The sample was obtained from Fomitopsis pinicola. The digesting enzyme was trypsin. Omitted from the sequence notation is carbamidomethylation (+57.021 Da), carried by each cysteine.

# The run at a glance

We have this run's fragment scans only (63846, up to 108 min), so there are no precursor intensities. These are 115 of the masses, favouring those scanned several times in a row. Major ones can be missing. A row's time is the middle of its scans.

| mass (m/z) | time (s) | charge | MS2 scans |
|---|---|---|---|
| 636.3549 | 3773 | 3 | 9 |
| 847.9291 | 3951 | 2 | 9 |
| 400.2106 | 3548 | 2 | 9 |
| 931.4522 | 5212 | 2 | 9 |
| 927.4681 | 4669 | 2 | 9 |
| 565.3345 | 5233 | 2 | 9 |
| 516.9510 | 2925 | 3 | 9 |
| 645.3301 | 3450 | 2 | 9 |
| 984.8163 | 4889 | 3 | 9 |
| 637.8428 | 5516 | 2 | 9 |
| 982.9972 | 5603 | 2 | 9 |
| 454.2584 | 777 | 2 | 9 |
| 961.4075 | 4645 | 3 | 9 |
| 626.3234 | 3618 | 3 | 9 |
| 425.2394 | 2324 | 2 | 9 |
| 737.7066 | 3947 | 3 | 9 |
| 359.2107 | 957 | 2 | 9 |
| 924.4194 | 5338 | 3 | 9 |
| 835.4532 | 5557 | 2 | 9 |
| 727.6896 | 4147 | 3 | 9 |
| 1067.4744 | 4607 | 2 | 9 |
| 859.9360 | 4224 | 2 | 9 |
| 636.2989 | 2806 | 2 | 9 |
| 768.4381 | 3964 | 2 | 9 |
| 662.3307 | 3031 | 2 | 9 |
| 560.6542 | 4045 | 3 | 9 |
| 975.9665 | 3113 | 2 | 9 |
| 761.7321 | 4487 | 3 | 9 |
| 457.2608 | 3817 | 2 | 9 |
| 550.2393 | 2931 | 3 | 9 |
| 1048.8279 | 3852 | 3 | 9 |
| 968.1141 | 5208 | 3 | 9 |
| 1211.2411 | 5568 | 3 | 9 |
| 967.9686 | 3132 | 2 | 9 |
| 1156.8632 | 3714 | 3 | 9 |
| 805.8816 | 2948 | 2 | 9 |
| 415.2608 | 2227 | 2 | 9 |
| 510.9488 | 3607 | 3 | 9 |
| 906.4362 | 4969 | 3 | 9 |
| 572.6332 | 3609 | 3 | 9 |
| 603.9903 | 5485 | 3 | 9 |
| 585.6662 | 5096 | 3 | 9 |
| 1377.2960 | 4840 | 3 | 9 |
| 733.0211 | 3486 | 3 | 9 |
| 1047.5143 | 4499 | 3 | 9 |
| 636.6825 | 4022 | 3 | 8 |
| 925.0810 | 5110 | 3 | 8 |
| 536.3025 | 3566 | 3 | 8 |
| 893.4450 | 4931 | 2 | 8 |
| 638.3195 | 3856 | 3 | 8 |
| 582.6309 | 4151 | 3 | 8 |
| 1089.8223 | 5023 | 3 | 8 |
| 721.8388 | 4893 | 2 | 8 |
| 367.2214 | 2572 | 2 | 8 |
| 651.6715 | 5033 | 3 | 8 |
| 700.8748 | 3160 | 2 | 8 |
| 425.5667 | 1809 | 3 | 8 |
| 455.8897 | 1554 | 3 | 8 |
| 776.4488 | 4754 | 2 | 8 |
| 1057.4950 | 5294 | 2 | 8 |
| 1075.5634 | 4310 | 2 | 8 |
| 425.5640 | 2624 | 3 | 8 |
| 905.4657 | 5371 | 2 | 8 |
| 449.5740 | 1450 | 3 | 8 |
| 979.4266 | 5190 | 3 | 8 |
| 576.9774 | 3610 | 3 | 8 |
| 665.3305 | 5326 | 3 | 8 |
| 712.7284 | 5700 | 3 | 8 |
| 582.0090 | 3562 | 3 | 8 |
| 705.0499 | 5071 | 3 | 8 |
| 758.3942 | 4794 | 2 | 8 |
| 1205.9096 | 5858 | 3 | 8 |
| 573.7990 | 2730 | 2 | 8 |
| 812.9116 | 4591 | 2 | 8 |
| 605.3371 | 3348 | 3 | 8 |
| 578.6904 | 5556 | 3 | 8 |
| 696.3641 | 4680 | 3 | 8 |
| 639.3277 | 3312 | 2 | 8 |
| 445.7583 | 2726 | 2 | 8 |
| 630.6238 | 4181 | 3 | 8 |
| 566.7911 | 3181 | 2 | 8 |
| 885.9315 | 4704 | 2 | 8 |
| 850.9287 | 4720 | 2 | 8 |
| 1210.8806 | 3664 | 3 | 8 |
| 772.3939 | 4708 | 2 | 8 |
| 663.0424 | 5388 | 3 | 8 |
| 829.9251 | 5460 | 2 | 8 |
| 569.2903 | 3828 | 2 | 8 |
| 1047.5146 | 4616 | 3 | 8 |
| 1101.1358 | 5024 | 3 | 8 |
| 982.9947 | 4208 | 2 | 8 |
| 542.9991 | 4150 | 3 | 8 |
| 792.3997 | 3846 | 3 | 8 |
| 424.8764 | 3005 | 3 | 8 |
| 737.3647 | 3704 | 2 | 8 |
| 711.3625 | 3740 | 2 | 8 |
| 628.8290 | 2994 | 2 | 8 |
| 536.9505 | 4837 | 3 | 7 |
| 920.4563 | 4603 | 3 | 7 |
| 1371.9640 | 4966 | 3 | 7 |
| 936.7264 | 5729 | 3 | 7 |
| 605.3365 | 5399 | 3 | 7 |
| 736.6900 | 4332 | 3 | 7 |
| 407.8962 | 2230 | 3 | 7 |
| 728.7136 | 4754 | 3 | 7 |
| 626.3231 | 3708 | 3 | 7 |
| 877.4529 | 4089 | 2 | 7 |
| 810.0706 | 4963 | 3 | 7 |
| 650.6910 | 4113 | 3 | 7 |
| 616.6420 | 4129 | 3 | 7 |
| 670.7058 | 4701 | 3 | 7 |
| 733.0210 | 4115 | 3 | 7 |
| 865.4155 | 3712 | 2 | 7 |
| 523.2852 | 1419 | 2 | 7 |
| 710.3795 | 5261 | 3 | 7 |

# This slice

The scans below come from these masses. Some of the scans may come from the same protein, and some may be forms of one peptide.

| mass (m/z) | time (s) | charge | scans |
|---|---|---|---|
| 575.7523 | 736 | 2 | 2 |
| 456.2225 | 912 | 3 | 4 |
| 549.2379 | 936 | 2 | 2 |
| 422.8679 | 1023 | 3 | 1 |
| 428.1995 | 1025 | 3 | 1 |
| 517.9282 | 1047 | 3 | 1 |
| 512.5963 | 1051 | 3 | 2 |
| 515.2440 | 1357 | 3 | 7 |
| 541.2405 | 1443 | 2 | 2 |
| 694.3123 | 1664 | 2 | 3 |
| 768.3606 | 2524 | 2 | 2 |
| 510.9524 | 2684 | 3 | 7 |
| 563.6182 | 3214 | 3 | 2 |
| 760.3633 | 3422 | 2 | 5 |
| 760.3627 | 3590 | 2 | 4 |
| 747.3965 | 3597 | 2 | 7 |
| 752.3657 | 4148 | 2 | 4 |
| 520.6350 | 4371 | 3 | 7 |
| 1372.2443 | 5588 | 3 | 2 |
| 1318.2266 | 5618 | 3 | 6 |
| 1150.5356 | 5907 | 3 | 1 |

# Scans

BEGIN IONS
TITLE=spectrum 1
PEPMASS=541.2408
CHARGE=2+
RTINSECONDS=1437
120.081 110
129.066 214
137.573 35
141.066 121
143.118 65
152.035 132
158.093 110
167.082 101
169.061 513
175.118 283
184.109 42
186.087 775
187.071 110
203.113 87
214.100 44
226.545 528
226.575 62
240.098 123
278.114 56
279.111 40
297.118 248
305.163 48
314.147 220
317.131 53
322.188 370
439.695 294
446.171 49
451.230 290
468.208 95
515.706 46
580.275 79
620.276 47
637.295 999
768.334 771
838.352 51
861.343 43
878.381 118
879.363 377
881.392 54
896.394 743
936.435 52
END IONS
Assignments:
| m/z | ion |
|---|---|
| 175.118 | y1 |
| 322.188 | y2 |
| 451.230 | y3 |
| 580.275 | y4 |
| 637.295 | y5 |
| 768.334 | y6 |
| 896.394 | y7 |
| 186.087 | b2 |
| 314.147 | b3 |
| 305.163 | y2-NH3 |
| 878.381 | y7-H2O |
| 879.363 | y7-NH3 |
| 439.695 | y7-H2O++ |
| 169.061 | b2-NH3 |
| 297.118 | b3-NH3 |
| 158.093 | a2 |
| 187.071 | int. GE |
| 317.131 | int. QMG |
| 446.171 | int. QMGE |
| 120.081 | Imm-F |
Possible sequences:
  GQQMGEEFR [0.99]

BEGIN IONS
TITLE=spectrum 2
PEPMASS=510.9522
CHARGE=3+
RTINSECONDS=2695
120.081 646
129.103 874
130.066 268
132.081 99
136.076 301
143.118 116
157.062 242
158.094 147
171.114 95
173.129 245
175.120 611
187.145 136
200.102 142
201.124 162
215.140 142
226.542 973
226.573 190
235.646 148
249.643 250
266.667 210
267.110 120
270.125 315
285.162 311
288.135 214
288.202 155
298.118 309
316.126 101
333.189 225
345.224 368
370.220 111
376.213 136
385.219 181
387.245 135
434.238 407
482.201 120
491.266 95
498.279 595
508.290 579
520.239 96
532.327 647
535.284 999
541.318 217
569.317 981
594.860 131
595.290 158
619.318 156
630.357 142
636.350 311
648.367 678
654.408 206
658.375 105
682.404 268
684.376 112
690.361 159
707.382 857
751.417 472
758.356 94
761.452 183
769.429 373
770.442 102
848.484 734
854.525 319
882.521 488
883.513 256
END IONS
Assignments:
| m/z | ion |
|---|---|
| 175.120 | y1 |
| 288.202 | y2 |
| 532.327 | y4 |
| 266.667 | y4++ |
| 658.375 | y10++ |
| 482.201 | b4 |
| 595.290 | b5 |
| 758.356 | b6 |
| 158.094 | y1-NH3 |
| 491.266 | b8-H2O++ |
| 120.081 | Imm-F |
| 136.076 | Imm-Y |
Possible sequences:
  TNHEIYLKPFLR [0.99]
Probably mixed in: RVNQAISLLTTGTR, 3+, precursor 510.63. Ions: y3 333.189, b3 370.220, y4 434.238, b4 498.279, y5 535.284, b5 569.317, y6 648.367, b6 682.404, y7 761.452, y8 848.484, b8 882.521

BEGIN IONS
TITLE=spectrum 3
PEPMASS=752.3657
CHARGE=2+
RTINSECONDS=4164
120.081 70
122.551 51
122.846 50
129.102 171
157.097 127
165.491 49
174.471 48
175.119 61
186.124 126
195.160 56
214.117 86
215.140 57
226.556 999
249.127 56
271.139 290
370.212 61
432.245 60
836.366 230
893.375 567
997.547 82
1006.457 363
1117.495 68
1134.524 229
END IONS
Assignments:
| m/z | ion |
|---|---|
| 175.119 | y1 |
| 836.366 | y7 |
| 893.375 | y8 |
| 1006.457 | y9 |
| 1134.524 | y10 |
| 157.097 | b2 |
| 271.139 | b3 |
| 370.212 | b4 |
| 1117.495 | y10-NH3 |
| 129.102 | a2 |
| 186.124 | int. VN-CO |
| 214.117 | int. VN |
Possible sequences:
  GVNVQLGPMMNMGR [0.99]

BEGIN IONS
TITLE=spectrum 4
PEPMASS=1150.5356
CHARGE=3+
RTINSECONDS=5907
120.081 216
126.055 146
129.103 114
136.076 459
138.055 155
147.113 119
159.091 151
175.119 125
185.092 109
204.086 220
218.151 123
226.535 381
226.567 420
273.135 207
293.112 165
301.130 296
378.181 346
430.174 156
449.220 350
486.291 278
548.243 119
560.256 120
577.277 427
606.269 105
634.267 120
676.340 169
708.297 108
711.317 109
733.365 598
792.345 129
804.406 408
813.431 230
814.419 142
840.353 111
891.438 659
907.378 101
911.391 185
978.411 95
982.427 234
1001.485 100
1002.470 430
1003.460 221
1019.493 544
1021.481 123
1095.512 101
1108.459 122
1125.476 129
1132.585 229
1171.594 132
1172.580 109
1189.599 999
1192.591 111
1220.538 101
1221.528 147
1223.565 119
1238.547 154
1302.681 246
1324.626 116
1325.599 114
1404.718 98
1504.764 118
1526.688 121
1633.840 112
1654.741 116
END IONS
Assignments:
| m/z | ion |
|---|---|
| 147.113 | y1 |
| 218.151 | y2 |
| 378.181 | y3 |
| 449.220 | y4 |
| 577.277 | y5 |
| 676.340 | y6 |
| 733.365 | y7 |
| 804.406 | y8 |
| 891.438 | y9 |
| 1019.493 | y10 |
| 1132.585 | y11 |
| 1189.599 | y12 |
| 1302.681 | y13 |
| 1504.764 | y15 |
| 1633.840 | y16 |
| 301.130 | b2 |
| 430.174 | b3 |
| 634.267 | b5 |
| 792.345 | b7 |
| 978.411 | b9 |
| 1125.476 | b10 |
| 1238.547 | b11 |
| 1325.599 | b12 |
| 129.103 | y1-H2O |
| 560.256 | y5-NH3 |
| 1001.485 | y10-H2O |
| 1002.470 | y10-NH3 |
| 1171.594 | y12-H2O |
| 1172.580 | y12-NH3 |
| 1220.538 | b11-H2O |
| 1221.528 | b11-NH3 |
| 273.135 | a2 |
| 606.269 | a5 |
| 293.112 | int. YE |
| 120.081 | Imm-F |
| 136.076 | Imm-Y |
| 159.091 | Imm-W |
Possible sequences:
  NWEGFGTDAFLSGEAAYETTLGIQSAGVQACAK [0.99]

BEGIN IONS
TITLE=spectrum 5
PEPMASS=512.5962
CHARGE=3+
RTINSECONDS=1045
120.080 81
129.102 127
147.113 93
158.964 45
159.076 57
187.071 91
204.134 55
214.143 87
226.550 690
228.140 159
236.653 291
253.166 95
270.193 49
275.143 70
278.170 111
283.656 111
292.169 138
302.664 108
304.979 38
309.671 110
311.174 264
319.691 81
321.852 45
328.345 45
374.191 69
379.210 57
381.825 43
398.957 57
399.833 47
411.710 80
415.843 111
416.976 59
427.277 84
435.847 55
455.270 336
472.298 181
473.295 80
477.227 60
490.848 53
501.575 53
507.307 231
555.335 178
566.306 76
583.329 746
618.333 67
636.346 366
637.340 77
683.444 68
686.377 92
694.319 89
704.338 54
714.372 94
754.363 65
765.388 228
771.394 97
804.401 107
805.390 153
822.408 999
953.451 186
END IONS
Assignments:
| m/z | ion |
|---|---|
| 147.113 | y1 |
| 204.134 | y2 |
| 507.307 | y4 |
| 636.346 | y5 |
| 765.388 | y6 |
| 822.408 | y7 |
| 411.710 | y7++ |
| 953.451 | y8 |
| 477.227 | y8++ |
| 270.193 | b2 |
| 455.270 | b4 |
| 228.140 | b4++ |
| 583.329 | b5 |
| 292.169 | b5++ |
| 714.372 | b6 |
| 771.394 | b7 |
| 129.102 | y1-H2O |
| 618.333 | y5-H2O |
| 309.671 | y5-H2O++ |
| 374.191 | y6-H2O++ |
| 804.401 | y7-H2O |
| 805.390 | y7-NH3 |
| 253.166 | b2-NH3 |
| 566.306 | b5-NH3 |
| 283.656 | b5-NH3++ |
| 754.363 | b7-NH3 |
| 427.277 | a4 |
| 555.335 | a5 |
| 686.377 | a6 |
| 159.076 | int. GE-CO |
| 187.071 | int. GE |
| 120.080 | Imm-F |
Possible sequences:
  LRGQQMGEEFRGK [0.99]

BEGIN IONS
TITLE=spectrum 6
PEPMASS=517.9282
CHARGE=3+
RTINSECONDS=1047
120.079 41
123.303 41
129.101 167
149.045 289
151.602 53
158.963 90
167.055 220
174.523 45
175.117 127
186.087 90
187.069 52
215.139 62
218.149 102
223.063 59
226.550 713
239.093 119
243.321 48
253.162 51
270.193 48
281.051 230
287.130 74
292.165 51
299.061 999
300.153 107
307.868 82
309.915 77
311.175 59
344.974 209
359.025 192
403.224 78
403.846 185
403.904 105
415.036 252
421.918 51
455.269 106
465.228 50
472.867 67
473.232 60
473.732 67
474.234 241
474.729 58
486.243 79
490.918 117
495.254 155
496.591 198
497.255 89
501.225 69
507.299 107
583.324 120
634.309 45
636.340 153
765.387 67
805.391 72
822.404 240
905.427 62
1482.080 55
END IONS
Compared with scan 5, this peptide measures about 16.00 Da heavier. The peaks in common include scan 5's b2, b4, b5, b5++, y4, y5, y6 and y7.
Assignments:
| m/z | ion |
|---|---|
| 507.299 | y4 |
| 636.340 | y5 |
| 765.387 | y6 |
| 822.404 | y7 |
| 270.193 | b2 |
| 455.269 | b4 |
| 583.324 | b5 |
| 292.165 | b5++ |
| 129.101 | y1-H2O |
| 253.162 | b2-NH3 |
| 496.591 | prec-CH4SO+++ |
| 120.079 | Imm-F |
Possible sequences:
  LRGQQM[+15.9949]GEEFRGK [0.90]

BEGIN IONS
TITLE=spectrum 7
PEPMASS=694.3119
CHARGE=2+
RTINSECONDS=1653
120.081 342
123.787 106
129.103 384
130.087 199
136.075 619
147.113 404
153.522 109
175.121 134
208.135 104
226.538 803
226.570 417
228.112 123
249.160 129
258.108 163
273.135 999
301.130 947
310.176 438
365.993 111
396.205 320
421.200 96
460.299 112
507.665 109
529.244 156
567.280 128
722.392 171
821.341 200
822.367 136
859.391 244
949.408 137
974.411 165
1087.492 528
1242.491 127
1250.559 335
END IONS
Assignments:
| m/z | ion |
|---|---|
| 147.113 | y1 |
| 310.176 | y2 |
| 567.280 | y4 |
| 859.391 | y6 |
| 974.411 | y7 |
| 1087.492 | y8 |
| 1250.559 | y9 |
| 301.130 | b2 |
| 529.244 | b4 |
| 821.341 | b6 |
| 949.408 | b7 |
| 129.103 | y1-H2O |
| 130.087 | y1-NH3 |
| 396.205 | b3-H2O |
| 273.135 | a2 |
| 258.108 | int. EQ |
| 136.075 | Imm-Y |
Possible sequences:
  HYIDYEQEYK [0.99]

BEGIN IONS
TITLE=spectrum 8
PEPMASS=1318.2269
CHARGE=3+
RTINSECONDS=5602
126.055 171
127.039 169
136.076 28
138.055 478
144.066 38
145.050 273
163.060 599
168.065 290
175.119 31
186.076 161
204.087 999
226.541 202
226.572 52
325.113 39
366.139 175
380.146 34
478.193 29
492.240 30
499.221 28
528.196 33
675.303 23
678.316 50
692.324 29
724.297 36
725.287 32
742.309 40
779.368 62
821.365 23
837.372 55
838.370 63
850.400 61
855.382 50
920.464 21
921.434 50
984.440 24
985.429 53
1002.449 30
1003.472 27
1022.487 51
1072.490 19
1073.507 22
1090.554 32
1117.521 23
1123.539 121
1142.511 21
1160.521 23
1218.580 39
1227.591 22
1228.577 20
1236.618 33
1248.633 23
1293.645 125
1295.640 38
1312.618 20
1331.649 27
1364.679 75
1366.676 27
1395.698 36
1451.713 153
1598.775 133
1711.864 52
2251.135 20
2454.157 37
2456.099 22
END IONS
Assignments: none
Possible sequences: unassigned

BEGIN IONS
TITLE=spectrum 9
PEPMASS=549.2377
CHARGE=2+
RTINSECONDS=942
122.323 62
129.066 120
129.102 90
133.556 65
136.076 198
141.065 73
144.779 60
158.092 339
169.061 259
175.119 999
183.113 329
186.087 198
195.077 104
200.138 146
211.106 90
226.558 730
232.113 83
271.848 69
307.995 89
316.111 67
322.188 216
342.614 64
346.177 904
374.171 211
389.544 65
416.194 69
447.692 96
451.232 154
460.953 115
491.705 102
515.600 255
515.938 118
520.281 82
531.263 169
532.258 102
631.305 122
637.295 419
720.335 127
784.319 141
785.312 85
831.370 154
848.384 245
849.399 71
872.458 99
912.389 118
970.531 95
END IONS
Relative to scan 1, the neutral mass is about 15.99 Da heavier. Shared peaks include scan 1's b2, y1, y2, y3 and y5. Shifted by that mass: scan 1's y7 to 912.389.
Assignments:
| m/z | ion |
|---|---|
| 175.119 | y1 |
| 322.188 | y2 |
| 451.232 | y3 |
| 637.295 | y5 |
| 912.389 | y7 |
| 186.087 | b2 |
| 720.335 | y6-CH4SO |
| 447.692 | y7-H2O++ |
| 169.061 | b2-NH3 |
| 158.092 | a2 |
Possible sequences:
  GQQM[+15.9949]GEEFR [0.99]

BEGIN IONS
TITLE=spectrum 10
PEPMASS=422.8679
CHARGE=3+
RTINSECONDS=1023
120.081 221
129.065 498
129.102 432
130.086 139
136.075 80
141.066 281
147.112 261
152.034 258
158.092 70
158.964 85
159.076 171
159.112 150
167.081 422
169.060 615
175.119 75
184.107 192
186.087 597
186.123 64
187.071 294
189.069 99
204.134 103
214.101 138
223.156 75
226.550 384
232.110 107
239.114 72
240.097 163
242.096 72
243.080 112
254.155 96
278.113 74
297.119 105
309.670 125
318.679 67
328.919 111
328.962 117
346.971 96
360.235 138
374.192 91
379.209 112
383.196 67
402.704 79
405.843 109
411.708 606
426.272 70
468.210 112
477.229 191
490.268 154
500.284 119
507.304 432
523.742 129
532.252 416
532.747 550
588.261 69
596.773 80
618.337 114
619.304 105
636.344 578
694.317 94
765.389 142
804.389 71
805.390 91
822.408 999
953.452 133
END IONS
Relative to scan 1, this peptide measures about 185.11 Da heavier. The peaks in common include that scan's b2. Moved by the same mass: scan 1's y1 to 360.235 (y3 here), y2 to 507.304 (y4 here), y3 to 636.344 (y5 here), y4 to 765.389 (y6 here), y5 to 822.408 (y7 here).
Assignments:
| m/z | ion |
|---|---|
| 147.112 | y1 |
| 204.134 | y2 |
| 360.235 | y3 |
| 507.304 | y4 |
| 254.155 | y4++ |
| 636.344 | y5 |
| 318.679 | y5++ |
| 765.389 | y6 |
| 383.196 | y6++ |
| 822.408 | y7 |
| 411.708 | y7++ |
| 953.452 | y8 |
| 477.229 | y8++ |
| 186.087 | b2 |
| 129.102 | y1-H2O |
| 130.086 | y1-NH3 |
| 186.123 | y2-H2O |
| 618.337 | y5-H2O |
| 309.670 | y5-H2O++ |
| 374.192 | y6-H2O++ |
| 804.389 | y7-H2O |
| 805.390 | y7-NH3 |
| 402.704 | y7-H2O++ |
| 532.252 | y9-H2O++ |
| 532.747 | y9-NH3++ |
| 596.773 | y10-NH3++ |
| 169.060 | b2-NH3 |
| 297.119 | b3-NH3 |
| 158.092 | a2 |
| 159.076 | int. GE-CO |
| 187.071 | int. GE |
| 189.069 | int. MG |
| 120.081 | Imm-F |
Possible sequences:
  GQQMGEEFRGK [0.99]

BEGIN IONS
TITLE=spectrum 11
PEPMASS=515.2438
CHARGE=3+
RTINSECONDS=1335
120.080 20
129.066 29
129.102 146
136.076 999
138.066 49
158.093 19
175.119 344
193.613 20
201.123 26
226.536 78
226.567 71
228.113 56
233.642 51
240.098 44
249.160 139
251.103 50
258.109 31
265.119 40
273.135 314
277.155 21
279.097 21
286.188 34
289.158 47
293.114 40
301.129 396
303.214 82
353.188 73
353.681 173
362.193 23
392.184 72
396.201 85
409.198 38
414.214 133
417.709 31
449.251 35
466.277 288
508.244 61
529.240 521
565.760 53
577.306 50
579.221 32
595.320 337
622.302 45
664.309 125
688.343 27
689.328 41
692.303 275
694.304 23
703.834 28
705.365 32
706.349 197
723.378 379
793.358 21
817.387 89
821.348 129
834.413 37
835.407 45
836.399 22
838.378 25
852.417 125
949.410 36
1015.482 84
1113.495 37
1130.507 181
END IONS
Compared with scan 7, this peptide measures about 156.10 Da heavier. The peaks in common include scan 7's b2, b4, b6 and b7. Shifted by that mass: that scan's y1 to 303.214 (y2 here), y2 to 466.277 (y3 here), y4 to 723.378 (y5 here), y6 to 1015.482 (y7 here), y7 to 1130.507 (y8 here).
Assignments:
| m/z | ion |
|---|---|
| 175.119 | y1 |
| 303.214 | y2 |
| 466.277 | y3 |
| 233.642 | y3++ |
| 595.320 | y4 |
| 723.378 | y5 |
| 362.193 | y5++ |
| 852.417 | y6 |
| 1015.482 | y7 |
| 508.244 | y7++ |
| 1130.507 | y8 |
| 565.760 | y8++ |
| 622.302 | y9++ |
| 703.834 | y10++ |
| 301.129 | b2 |
| 414.214 | b3 |
| 529.240 | b4 |
| 692.303 | b5 |
| 821.348 | b6 |
| 949.410 | b7 |
| 158.093 | y1-NH3 |
| 286.188 | y2-NH3 |
| 449.251 | y3-NH3 |
| 577.306 | y4-H2O |
| 289.158 | y4-H2O++ |
| 705.365 | y5-H2O |
| 706.349 | y5-NH3 |
| 353.188 | y5-H2O++ |
| 353.681 | y5-NH3++ |
| 834.413 | y6-H2O |
| 417.709 | y6-H2O++ |
| 396.201 | b3-H2O |
| 273.135 | a2 |
| 664.309 | a5 |
| 240.098 | int. EQ-H2O |
| 249.160 | int. YI-CO |
| 251.103 | int. DY-CO |
| 258.109 | int. EQ |
| 265.119 | int. YE-CO |
| 277.155 | int. YI |
| 279.097 | int. DY |
| 293.114 | int. YE |
| 392.184 | int. YID |
| 136.076 | Imm-Y |
Possible sequences:
  HYIDYEQEYKR [0.99]

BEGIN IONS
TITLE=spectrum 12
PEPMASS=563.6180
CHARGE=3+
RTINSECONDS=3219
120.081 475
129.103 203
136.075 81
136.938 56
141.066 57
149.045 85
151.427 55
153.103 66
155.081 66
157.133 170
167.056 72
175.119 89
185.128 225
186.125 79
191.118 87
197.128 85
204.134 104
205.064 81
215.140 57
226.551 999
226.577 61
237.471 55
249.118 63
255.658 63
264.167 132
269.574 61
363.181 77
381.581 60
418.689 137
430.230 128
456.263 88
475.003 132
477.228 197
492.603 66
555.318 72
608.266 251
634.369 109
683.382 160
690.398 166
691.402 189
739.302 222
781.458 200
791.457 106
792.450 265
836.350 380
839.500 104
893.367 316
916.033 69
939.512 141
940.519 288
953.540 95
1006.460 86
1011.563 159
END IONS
Compared with scan 3, this peptide measures about 185.12 Da heavier. The peaks in common include that scan's y1, y7, y8 and y9. Moved by the same mass: scan 3's b3 to 456.263 (b5 here), b4 to 555.318 (b6 here).
Assignments:
| m/z | ion |
|---|---|
| 175.119 | y1 |
| 363.181 | y3 |
| 477.228 | y4 |
| 608.266 | y5 |
| 739.302 | y6 |
| 836.350 | y7 |
| 418.689 | y7++ |
| 893.367 | y8 |
| 1006.460 | y9 |
| 186.125 | b2 |
| 456.263 | b5 |
| 555.318 | b6 |
| 683.382 | b7 |
Possible sequences:
  GKGVNVQLGPMMNMGR [0.99]

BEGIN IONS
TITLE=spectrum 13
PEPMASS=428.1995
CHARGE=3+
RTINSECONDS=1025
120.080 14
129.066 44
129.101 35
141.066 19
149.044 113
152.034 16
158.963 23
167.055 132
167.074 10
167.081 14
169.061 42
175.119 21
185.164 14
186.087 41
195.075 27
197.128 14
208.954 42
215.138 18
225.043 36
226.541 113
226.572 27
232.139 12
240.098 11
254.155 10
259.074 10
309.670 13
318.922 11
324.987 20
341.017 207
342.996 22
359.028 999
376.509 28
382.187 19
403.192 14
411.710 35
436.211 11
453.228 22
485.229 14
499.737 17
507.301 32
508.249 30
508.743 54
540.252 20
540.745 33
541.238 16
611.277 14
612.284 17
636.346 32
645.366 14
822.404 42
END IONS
Compared with scan 10, the neutral mass is about 15.99 Da heavier. Recurring here: scan 10's b2, y4, y4++, y5, y7 and y7++. Shifted by that mass, divided by the ion's charge: scan 10's y8++ to 485.229.
Assignments:
| m/z | ion |
|---|---|
| 507.301 | y4 |
| 254.155 | y4++ |
| 636.346 | y5 |
| 822.404 | y7 |
| 411.710 | y7++ |
| 485.229 | y8++ |
| 186.087 | b2 |
| 129.101 | y1-H2O |
| 309.670 | y5-H2O++ |
| 403.192 | y7-NH3++ |
| 453.228 | y8-CH4SO++ |
| 540.252 | y9-H2O++ |
| 540.745 | y9-NH3++ |
| 169.061 | b2-NH3 |
| 120.080 | Imm-F |
Possible sequences:
  GQQM[+15.9949]GEEFRGK [0.90]

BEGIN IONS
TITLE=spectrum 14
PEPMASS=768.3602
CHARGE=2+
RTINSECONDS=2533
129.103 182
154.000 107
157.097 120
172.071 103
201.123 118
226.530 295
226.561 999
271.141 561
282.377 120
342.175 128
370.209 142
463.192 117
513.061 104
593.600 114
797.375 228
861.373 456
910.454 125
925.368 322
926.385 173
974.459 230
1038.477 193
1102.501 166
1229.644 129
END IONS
Assignments:
| m/z | ion |
|---|---|
| 925.368 | y8 |
| 463.192 | y8++ |
| 157.097 | b2 |
| 271.141 | b3 |
| 370.209 | b4 |
| 861.373 | y8-CH4SO |
| 974.459 | y9-CH4SO |
| 129.103 | a2 |
Possible sequences:
  GVNVQLGPM[+15.9949]MNM[+15.9949]GR [0.30]
  GVNVQLGPM[+15.9949]M[+15.9949]NMGR [0.30]
  GVNVQLGPMM[+15.9949]NM[+15.9949]GR [0.25]
The fragments leave the site open.

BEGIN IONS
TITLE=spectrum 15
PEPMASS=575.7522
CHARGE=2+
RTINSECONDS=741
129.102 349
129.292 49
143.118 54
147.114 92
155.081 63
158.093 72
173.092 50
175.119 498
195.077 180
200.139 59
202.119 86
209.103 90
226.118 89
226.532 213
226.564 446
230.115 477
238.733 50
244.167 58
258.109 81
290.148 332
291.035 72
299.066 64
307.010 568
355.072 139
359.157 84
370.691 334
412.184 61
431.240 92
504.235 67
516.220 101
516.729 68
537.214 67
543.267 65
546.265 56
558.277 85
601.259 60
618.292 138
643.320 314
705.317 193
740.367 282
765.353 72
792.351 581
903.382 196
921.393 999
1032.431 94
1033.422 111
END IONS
Assignments:
| m/z | ion |
|---|---|
| 175.119 | y1 |
| 290.148 | y2 |
| 618.292 | y5 |
| 705.317 | y6 |
| 792.351 | y7 |
| 921.393 | y8 |
| 230.115 | b2 |
| 359.157 | b3 |
| 158.093 | y1-NH3 |
| 601.259 | y5-NH3 |
| 903.382 | y8-H2O |
| 1032.431 | y9-NH3 |
| 516.220 | y9-H2O++ |
| 202.119 | a2 |
| 258.109 | int. QE |
Possible sequences:
  TQESSNVDDR [0.99]

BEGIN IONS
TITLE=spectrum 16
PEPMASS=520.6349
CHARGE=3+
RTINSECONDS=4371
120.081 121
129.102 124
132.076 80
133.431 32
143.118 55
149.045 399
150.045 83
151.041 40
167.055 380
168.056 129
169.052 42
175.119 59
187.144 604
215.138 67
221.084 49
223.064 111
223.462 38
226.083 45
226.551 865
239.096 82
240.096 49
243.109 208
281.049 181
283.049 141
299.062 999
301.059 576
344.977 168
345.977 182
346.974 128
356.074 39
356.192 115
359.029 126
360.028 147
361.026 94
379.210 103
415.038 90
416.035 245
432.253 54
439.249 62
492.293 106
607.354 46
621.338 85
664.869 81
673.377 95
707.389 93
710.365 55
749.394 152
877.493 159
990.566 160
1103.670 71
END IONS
Assignments:
| m/z | ion |
|---|---|
| 175.119 | y1 |
| 379.210 | y3 |
| 492.293 | y4 |
| 621.338 | y5 |
| 749.394 | y6 |
| 877.493 | y7 |
| 439.249 | y7++ |
| 990.566 | y8 |
| 1103.670 | y9 |
| 673.377 | y11++ |
| 215.138 | b2 |
| 607.354 | y10-H2O++ |
| 664.869 | y11-NH3++ |
| 187.144 | a2 |
| 356.192 | int. LNQ |
| 120.081 | Imm-F |
Possible sequences:
  TLNQLLKQELGFR [0.99]

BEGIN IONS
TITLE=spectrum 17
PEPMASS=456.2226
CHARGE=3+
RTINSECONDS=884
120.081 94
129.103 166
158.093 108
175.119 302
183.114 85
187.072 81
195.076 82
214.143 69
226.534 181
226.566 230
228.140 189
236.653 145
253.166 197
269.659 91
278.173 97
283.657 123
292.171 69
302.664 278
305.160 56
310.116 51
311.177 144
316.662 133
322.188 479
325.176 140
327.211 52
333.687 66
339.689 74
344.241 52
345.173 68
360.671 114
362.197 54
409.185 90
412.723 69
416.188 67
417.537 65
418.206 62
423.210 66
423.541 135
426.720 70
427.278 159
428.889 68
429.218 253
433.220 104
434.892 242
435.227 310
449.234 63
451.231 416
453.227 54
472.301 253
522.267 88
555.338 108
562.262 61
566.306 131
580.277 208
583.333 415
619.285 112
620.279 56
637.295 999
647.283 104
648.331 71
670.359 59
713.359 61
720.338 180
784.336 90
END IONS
Compared with scan 6, this peptide measures about 185.12 Da lighter. Recurring here: scan 6's b5 and b5++. Shifted by that mass: that scan's y4 to 322.188 (y2 here), y5 to 451.231 (y3 here), y6 to 580.277 (y4 here), y7 to 637.295 (y5 here).
Assignments:
| m/z | ion |
|---|---|
| 175.119 | y1 |
| 322.188 | y2 |
| 451.231 | y3 |
| 580.277 | y4 |
| 637.295 | y5 |
| 784.336 | y6 |
| 327.211 | b3 |
| 228.140 | b4++ |
| 583.333 | b5 |
| 292.171 | b5++ |
| 158.093 | y1-NH3 |
| 305.160 | y2-NH3 |
| 433.220 | y3-H2O |
| 562.262 | y4-H2O |
| 619.285 | y5-H2O |
| 720.338 | y6-CH4SO |
| 253.166 | b2-NH3 |
| 566.306 | b5-NH3 |
| 283.657 | b5-NH3++ |
| 555.338 | a5 |
| 434.892 | prec-CH4SO+++ |
| 187.072 | int. GE |
| 120.081 | Imm-F |
| 435.227 | prec-CH4SO+++ isotope |
Possible sequences:
  LRGQQM[+15.9949]GEEFR [0.99]

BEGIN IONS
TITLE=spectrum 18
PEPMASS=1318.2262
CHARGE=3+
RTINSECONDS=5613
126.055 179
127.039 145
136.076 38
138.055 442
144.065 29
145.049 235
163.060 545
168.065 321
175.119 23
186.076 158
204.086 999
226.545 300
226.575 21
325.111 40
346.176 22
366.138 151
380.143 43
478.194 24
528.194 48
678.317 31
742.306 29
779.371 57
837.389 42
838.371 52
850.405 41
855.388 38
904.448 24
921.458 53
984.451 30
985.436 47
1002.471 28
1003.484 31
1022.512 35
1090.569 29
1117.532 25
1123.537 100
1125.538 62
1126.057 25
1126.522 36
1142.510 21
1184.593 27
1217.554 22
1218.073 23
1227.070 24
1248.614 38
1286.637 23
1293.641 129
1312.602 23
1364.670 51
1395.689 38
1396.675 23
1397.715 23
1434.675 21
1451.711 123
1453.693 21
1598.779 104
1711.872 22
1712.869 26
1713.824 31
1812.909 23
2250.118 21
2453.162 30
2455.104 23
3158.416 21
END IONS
Assignments:
| m/z | ion |
|---|---|
| 175.119 | y1 |
| 1090.569 | y10 |
| 1248.614 | y12 |
| 1395.689 | y13 |
| 380.143 | b3 |
| 742.306 | b6 |
| 855.388 | b7 |
| 1002.471 | b8 |
| 1217.554 | b11 |
| 837.389 | b7-H2O |
| 838.371 | b7-NH3 |
| 984.451 | b8-H2O |
| 985.436 | b8-NH3 |
| 1142.510 | b10-H2O |
| 1312.602 | b12-H2O |
| 138.055 | oxonium HexNAc fragment |
| 144.065 | oxonium HexNAc fragment |
| 168.065 | oxonium HexNAc-2H2O |
| 186.076 | oxonium HexNAc-H2O |
| 204.086 | oxonium HexNAc |
| 366.138 | oxonium HexHexNAc |
| 528.194 | oxonium Hex2HexNAc |
| 1125.538 | Y0++ |
| 1227.070 | Y1++ |
| 2250.118 | Y0 |
| 2453.162 | Y1 |
| 478.194 | int. TDFN |
| 136.076 | Imm-Y |
Possible sequences:
  YTDFNTLFSAGITTAATWN[+1702.5813]R [0.90]

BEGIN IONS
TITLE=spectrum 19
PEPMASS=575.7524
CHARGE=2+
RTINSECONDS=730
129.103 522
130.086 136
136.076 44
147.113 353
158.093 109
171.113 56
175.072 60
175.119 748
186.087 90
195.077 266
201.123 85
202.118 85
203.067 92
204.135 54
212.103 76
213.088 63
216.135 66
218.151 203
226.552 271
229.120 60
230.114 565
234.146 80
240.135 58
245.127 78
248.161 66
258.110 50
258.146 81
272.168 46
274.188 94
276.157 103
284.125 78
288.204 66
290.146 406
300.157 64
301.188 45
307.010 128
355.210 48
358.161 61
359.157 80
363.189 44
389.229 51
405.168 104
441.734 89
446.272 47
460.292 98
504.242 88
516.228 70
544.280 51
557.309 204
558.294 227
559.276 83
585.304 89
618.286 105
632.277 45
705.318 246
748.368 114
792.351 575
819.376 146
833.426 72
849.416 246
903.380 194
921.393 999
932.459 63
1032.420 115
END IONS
The same precursor as scan 15 and at about the same time. Shared peaks include scan 15's b2, b3, y1, y2, y5, y6, y7 and y8.
Assignments:
| m/z | ion |
|---|---|
| 175.119 | y1 |
| 290.146 | y2 |
| 504.242 | y4 |
| 618.286 | y5 |
| 705.318 | y6 |
| 792.351 | y7 |
| 921.393 | y8 |
| 230.114 | b2 |
| 359.157 | b3 |
| 158.093 | y1-NH3 |
| 903.380 | y8-H2O |
| 1032.420 | y9-NH3 |
| 516.228 | y9-H2O++ |
| 212.103 | b2-H2O |
| 213.088 | b2-NH3 |
| 202.118 | a2 |
| 175.072 | int. SS |
| 258.110 | int. QE |
Possible sequences:
  TQESSNVDDR [0.99]

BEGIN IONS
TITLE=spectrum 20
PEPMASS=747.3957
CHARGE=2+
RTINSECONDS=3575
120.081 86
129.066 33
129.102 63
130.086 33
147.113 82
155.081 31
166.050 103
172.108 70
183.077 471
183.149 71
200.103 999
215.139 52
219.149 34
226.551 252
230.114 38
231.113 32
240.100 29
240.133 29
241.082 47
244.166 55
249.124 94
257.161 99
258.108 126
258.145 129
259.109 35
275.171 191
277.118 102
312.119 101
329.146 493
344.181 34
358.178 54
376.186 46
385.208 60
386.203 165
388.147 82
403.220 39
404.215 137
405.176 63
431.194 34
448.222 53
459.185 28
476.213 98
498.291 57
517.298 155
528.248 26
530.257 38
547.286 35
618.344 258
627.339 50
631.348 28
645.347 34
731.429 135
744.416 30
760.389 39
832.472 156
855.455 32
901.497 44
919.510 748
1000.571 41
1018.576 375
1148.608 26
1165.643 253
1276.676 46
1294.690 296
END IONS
Assignments:
| m/z | ion |
|---|---|
| 147.113 | y1 |
| 275.171 | y2 |
| 404.215 | y3 |
| 517.298 | y4 |
| 618.344 | y5 |
| 731.429 | y6 |
| 832.472 | y7 |
| 919.510 | y8 |
| 1018.576 | y9 |
| 1165.643 | y10 |
| 1294.690 | y11 |
| 200.103 | b2 |
| 329.146 | b3 |
| 476.213 | b4 |
| 129.102 | y1-H2O |
| 130.086 | y1-NH3 |
| 257.161 | y2-H2O |
| 258.145 | y2-NH3 |
| 386.203 | y3-H2O |
| 901.497 | y8-H2O |
| 1000.571 | y9-H2O |
| 1276.676 | y11-H2O |
| 183.077 | b2-NH3 |
| 312.119 | b3-NH3 |
| 459.185 | b4-NH3 |
| 172.108 | a2 |
| 448.222 | a4 |
| 215.139 | int. TL |
| 230.114 | int. QE-CO |
| 240.100 | int. QE-H2O |
| 249.124 | int. EF-CO |
| 258.108 | int. QE |
| 259.109 | int. EF-H2O |
| 277.118 | int. EF |
| 344.181 | int. TLE |
| 358.178 | int. EFV-H2O |
| 376.186 | int. EFV |
| 403.220 | int. STLT |
| 405.176 | int. QEF |
| 120.081 | Imm-F |
Possible sequences:
  AQEFVSTLTLEQK [0.99]

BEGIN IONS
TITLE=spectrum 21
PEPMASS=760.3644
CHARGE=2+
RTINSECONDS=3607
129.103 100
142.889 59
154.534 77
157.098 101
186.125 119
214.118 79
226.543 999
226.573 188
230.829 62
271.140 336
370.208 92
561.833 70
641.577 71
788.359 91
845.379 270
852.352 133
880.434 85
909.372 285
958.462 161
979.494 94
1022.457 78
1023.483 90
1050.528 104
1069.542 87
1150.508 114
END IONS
Assignments:
| m/z | ion |
|---|---|
| 852.352 | y7 |
| 909.372 | y8 |
| 1022.457 | y9 |
| 1150.508 | y10 |
| 157.098 | b2 |
| 271.140 | b3 |
| 370.208 | b4 |
| 788.359 | y7-CH4SO |
| 845.379 | y8-CH4SO |
| 958.462 | y9-CH4SO |
| 129.103 | a2 |
Possible sequences:
  GVNVQLGPMMNM[+15.9949]GR [0.30]
  GVNVQLGPMM[+15.9949]NMGR [0.30]
  GVNVQLGPM[+15.9949]MNMGR [0.25]
The fragments leave the site open.

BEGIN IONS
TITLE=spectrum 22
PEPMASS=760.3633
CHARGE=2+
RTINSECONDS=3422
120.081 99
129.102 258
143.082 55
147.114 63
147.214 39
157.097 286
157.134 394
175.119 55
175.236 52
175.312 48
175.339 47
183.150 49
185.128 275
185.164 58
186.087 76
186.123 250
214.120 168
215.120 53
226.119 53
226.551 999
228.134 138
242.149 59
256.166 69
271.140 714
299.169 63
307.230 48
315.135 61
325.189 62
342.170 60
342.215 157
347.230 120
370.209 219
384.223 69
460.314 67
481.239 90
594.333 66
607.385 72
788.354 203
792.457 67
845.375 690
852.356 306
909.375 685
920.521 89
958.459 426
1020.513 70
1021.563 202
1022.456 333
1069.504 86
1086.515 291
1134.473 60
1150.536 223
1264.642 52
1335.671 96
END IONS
Assignments:
| m/z | ion |
|---|---|
| 175.119 | y1 |
| 852.356 | y7 |
| 909.375 | y8 |
| 1022.456 | y9 |
| 157.097 | b2 |
| 271.140 | b3 |
| 370.209 | b4 |
| 788.354 | y7-CH4SO |
| 845.375 | y8-CH4SO |
| 958.459 | y9-CH4SO |
| 1086.515 | y10-CH4SO |
| 481.239 | b5-NH3 |
| 594.333 | b6-NH3 |
| 129.102 | a2 |
| 342.215 | a4 |
| 299.169 | int. QLG |
Possible sequences:
  GVNVQLGPMM[+15.9949]NMGR [0.35]
  GVNVQLGPMMNM[+15.9949]GR [0.30]
  GVNVQLGPM[+15.9949]MNMGR [0.30]
The fragments leave the site open.
Probably mixed in: AIANETQANFISIK, 2+, precursor 760.41. Ions: y1 147.114, b2 185.128, b3 256.166, y3 347.230, y4 460.314, y5 607.385, y7 792.457, y8 920.521, y9 1021.563

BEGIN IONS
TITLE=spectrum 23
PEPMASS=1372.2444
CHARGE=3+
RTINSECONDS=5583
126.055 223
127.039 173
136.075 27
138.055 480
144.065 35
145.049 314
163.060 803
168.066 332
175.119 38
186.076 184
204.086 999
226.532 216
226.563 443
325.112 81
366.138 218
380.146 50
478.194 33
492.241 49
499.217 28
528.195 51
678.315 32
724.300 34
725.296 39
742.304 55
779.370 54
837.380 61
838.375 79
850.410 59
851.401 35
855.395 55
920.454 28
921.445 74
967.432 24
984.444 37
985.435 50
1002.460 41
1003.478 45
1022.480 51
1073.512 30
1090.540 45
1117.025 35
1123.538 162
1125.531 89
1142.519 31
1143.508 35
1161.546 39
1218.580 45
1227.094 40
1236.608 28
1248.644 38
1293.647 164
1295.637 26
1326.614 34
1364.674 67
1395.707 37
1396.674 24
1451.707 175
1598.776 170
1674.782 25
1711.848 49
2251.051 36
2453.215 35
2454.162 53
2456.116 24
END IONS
Assignments:
| m/z | ion |
|---|---|
| 175.119 | y1 |
| 920.454 | y8 |
| 1248.644 | y12 |
| 1395.707 | y13 |
| 380.146 | b3 |
| 742.304 | b6 |
| 855.395 | b7 |
| 1002.460 | b8 |
| 1674.782 | b16 |
| 724.300 | b6-H2O |
| 837.380 | b7-H2O |
| 838.375 | b7-NH3 |
| 984.444 | b8-H2O |
| 985.435 | b8-NH3 |
| 1142.519 | b10-H2O |
| 1143.508 | b10-NH3 |
| 138.055 | oxonium HexNAc fragment |
| 144.065 | oxonium HexNAc fragment |
| 168.066 | oxonium HexNAc-2H2O |
| 186.076 | oxonium HexNAc-H2O |
| 204.086 | oxonium HexNAc |
| 366.138 | oxonium HexHexNAc |
| 528.195 | oxonium Hex2HexNAc |
| 1125.531 | Y0++ |
| 1227.094 | Y1++ |
| 478.194 | int. TDFN |
| 136.075 | Imm-Y |
Possible sequences:
  YTDFNTLFSAGITTAATWN[+1864.6342]R [0.90]

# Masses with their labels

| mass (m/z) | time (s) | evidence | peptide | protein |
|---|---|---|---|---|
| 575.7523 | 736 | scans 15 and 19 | TQESSNVDDR | beta-glucosidase (S8DS52) |
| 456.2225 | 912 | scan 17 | LRGQQM[+15.9949]GEEFR | beta-glucosidase (S8DS52) |
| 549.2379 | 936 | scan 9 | GQQM[+15.9949]GEEFR | beta-glucosidase (S8DS52) |
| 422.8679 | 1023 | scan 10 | GQQMGEEFRGK | beta-glucosidase (S8DS52) |
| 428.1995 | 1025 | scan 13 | GQQM[+15.9949]GEEFRGK | beta-glucosidase (S8DS52) |
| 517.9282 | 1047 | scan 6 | LRGQQM[+15.9949]GEEFRGK | beta-glucosidase (S8DS52) |
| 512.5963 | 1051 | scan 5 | LRGQQMGEEFRGK | beta-glucosidase (S8DS52) |
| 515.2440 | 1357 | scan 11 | HYIDYEQEYKR | beta-glucosidase (S8DS52) |
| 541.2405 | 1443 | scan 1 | GQQMGEEFR | beta-glucosidase (S8DS52) |
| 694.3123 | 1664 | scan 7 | HYIDYEQEYK | beta-glucosidase (S8DS52) |
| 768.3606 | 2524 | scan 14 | GVNVQLGPM[+15.9949]MNM[+15.9949]GR (site uncertain) | beta-glucosidase (S8DS52) |
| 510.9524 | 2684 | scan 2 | TNHEIYLKPFLR | beta-glucosidase (S8DS52) |
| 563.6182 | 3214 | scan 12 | GKGVNVQLGPMMNMGR | beta-glucosidase (S8DS52) |
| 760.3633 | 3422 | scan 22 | GVNVQLGPMM[+15.9949]NMGR (site uncertain) | beta-glucosidase (S8DS52) |
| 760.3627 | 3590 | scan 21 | GVNVQLGPMMNM[+15.9949]GR (site uncertain) | beta-glucosidase (S8DS52) |
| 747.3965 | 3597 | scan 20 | AQEFVSTLTLEQK | beta-glucosidase (S8DS52) |
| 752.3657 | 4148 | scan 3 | GVNVQLGPMMNMGR | beta-glucosidase (S8DS52) |
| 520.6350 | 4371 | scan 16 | TLNQLLKQELGFR | beta-glucosidase (S8DS52) |
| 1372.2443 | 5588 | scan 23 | YTDFNTLFSAGITTAATWN[+1864.6342]R | beta-glucosidase (S8DS52) |
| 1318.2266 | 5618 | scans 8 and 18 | YTDFNTLFSAGITTAATWN[+1702.5813]R | beta-glucosidase (S8DS52) |
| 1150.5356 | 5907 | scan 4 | NWEGFGTDAFLSGEAAYETTLGIQSAGVQACAK | beta-glucosidase (S8DS52) |

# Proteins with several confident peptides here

- Scans 1, 2, 3, 4, 5, 6, 7, 9, 10, 11, 12, 13, 14, 15, 16, 17, 18, 19, 20, 21, 22 and 23: 14 peptides of beta-glucosidase (FOMPIDRAFT_1131187, S8DS52, Fomitopsis schrenkii). These scans cover residues 244-256, 294-313, 318-344, 351-416 and 443-455 of its 966 residues.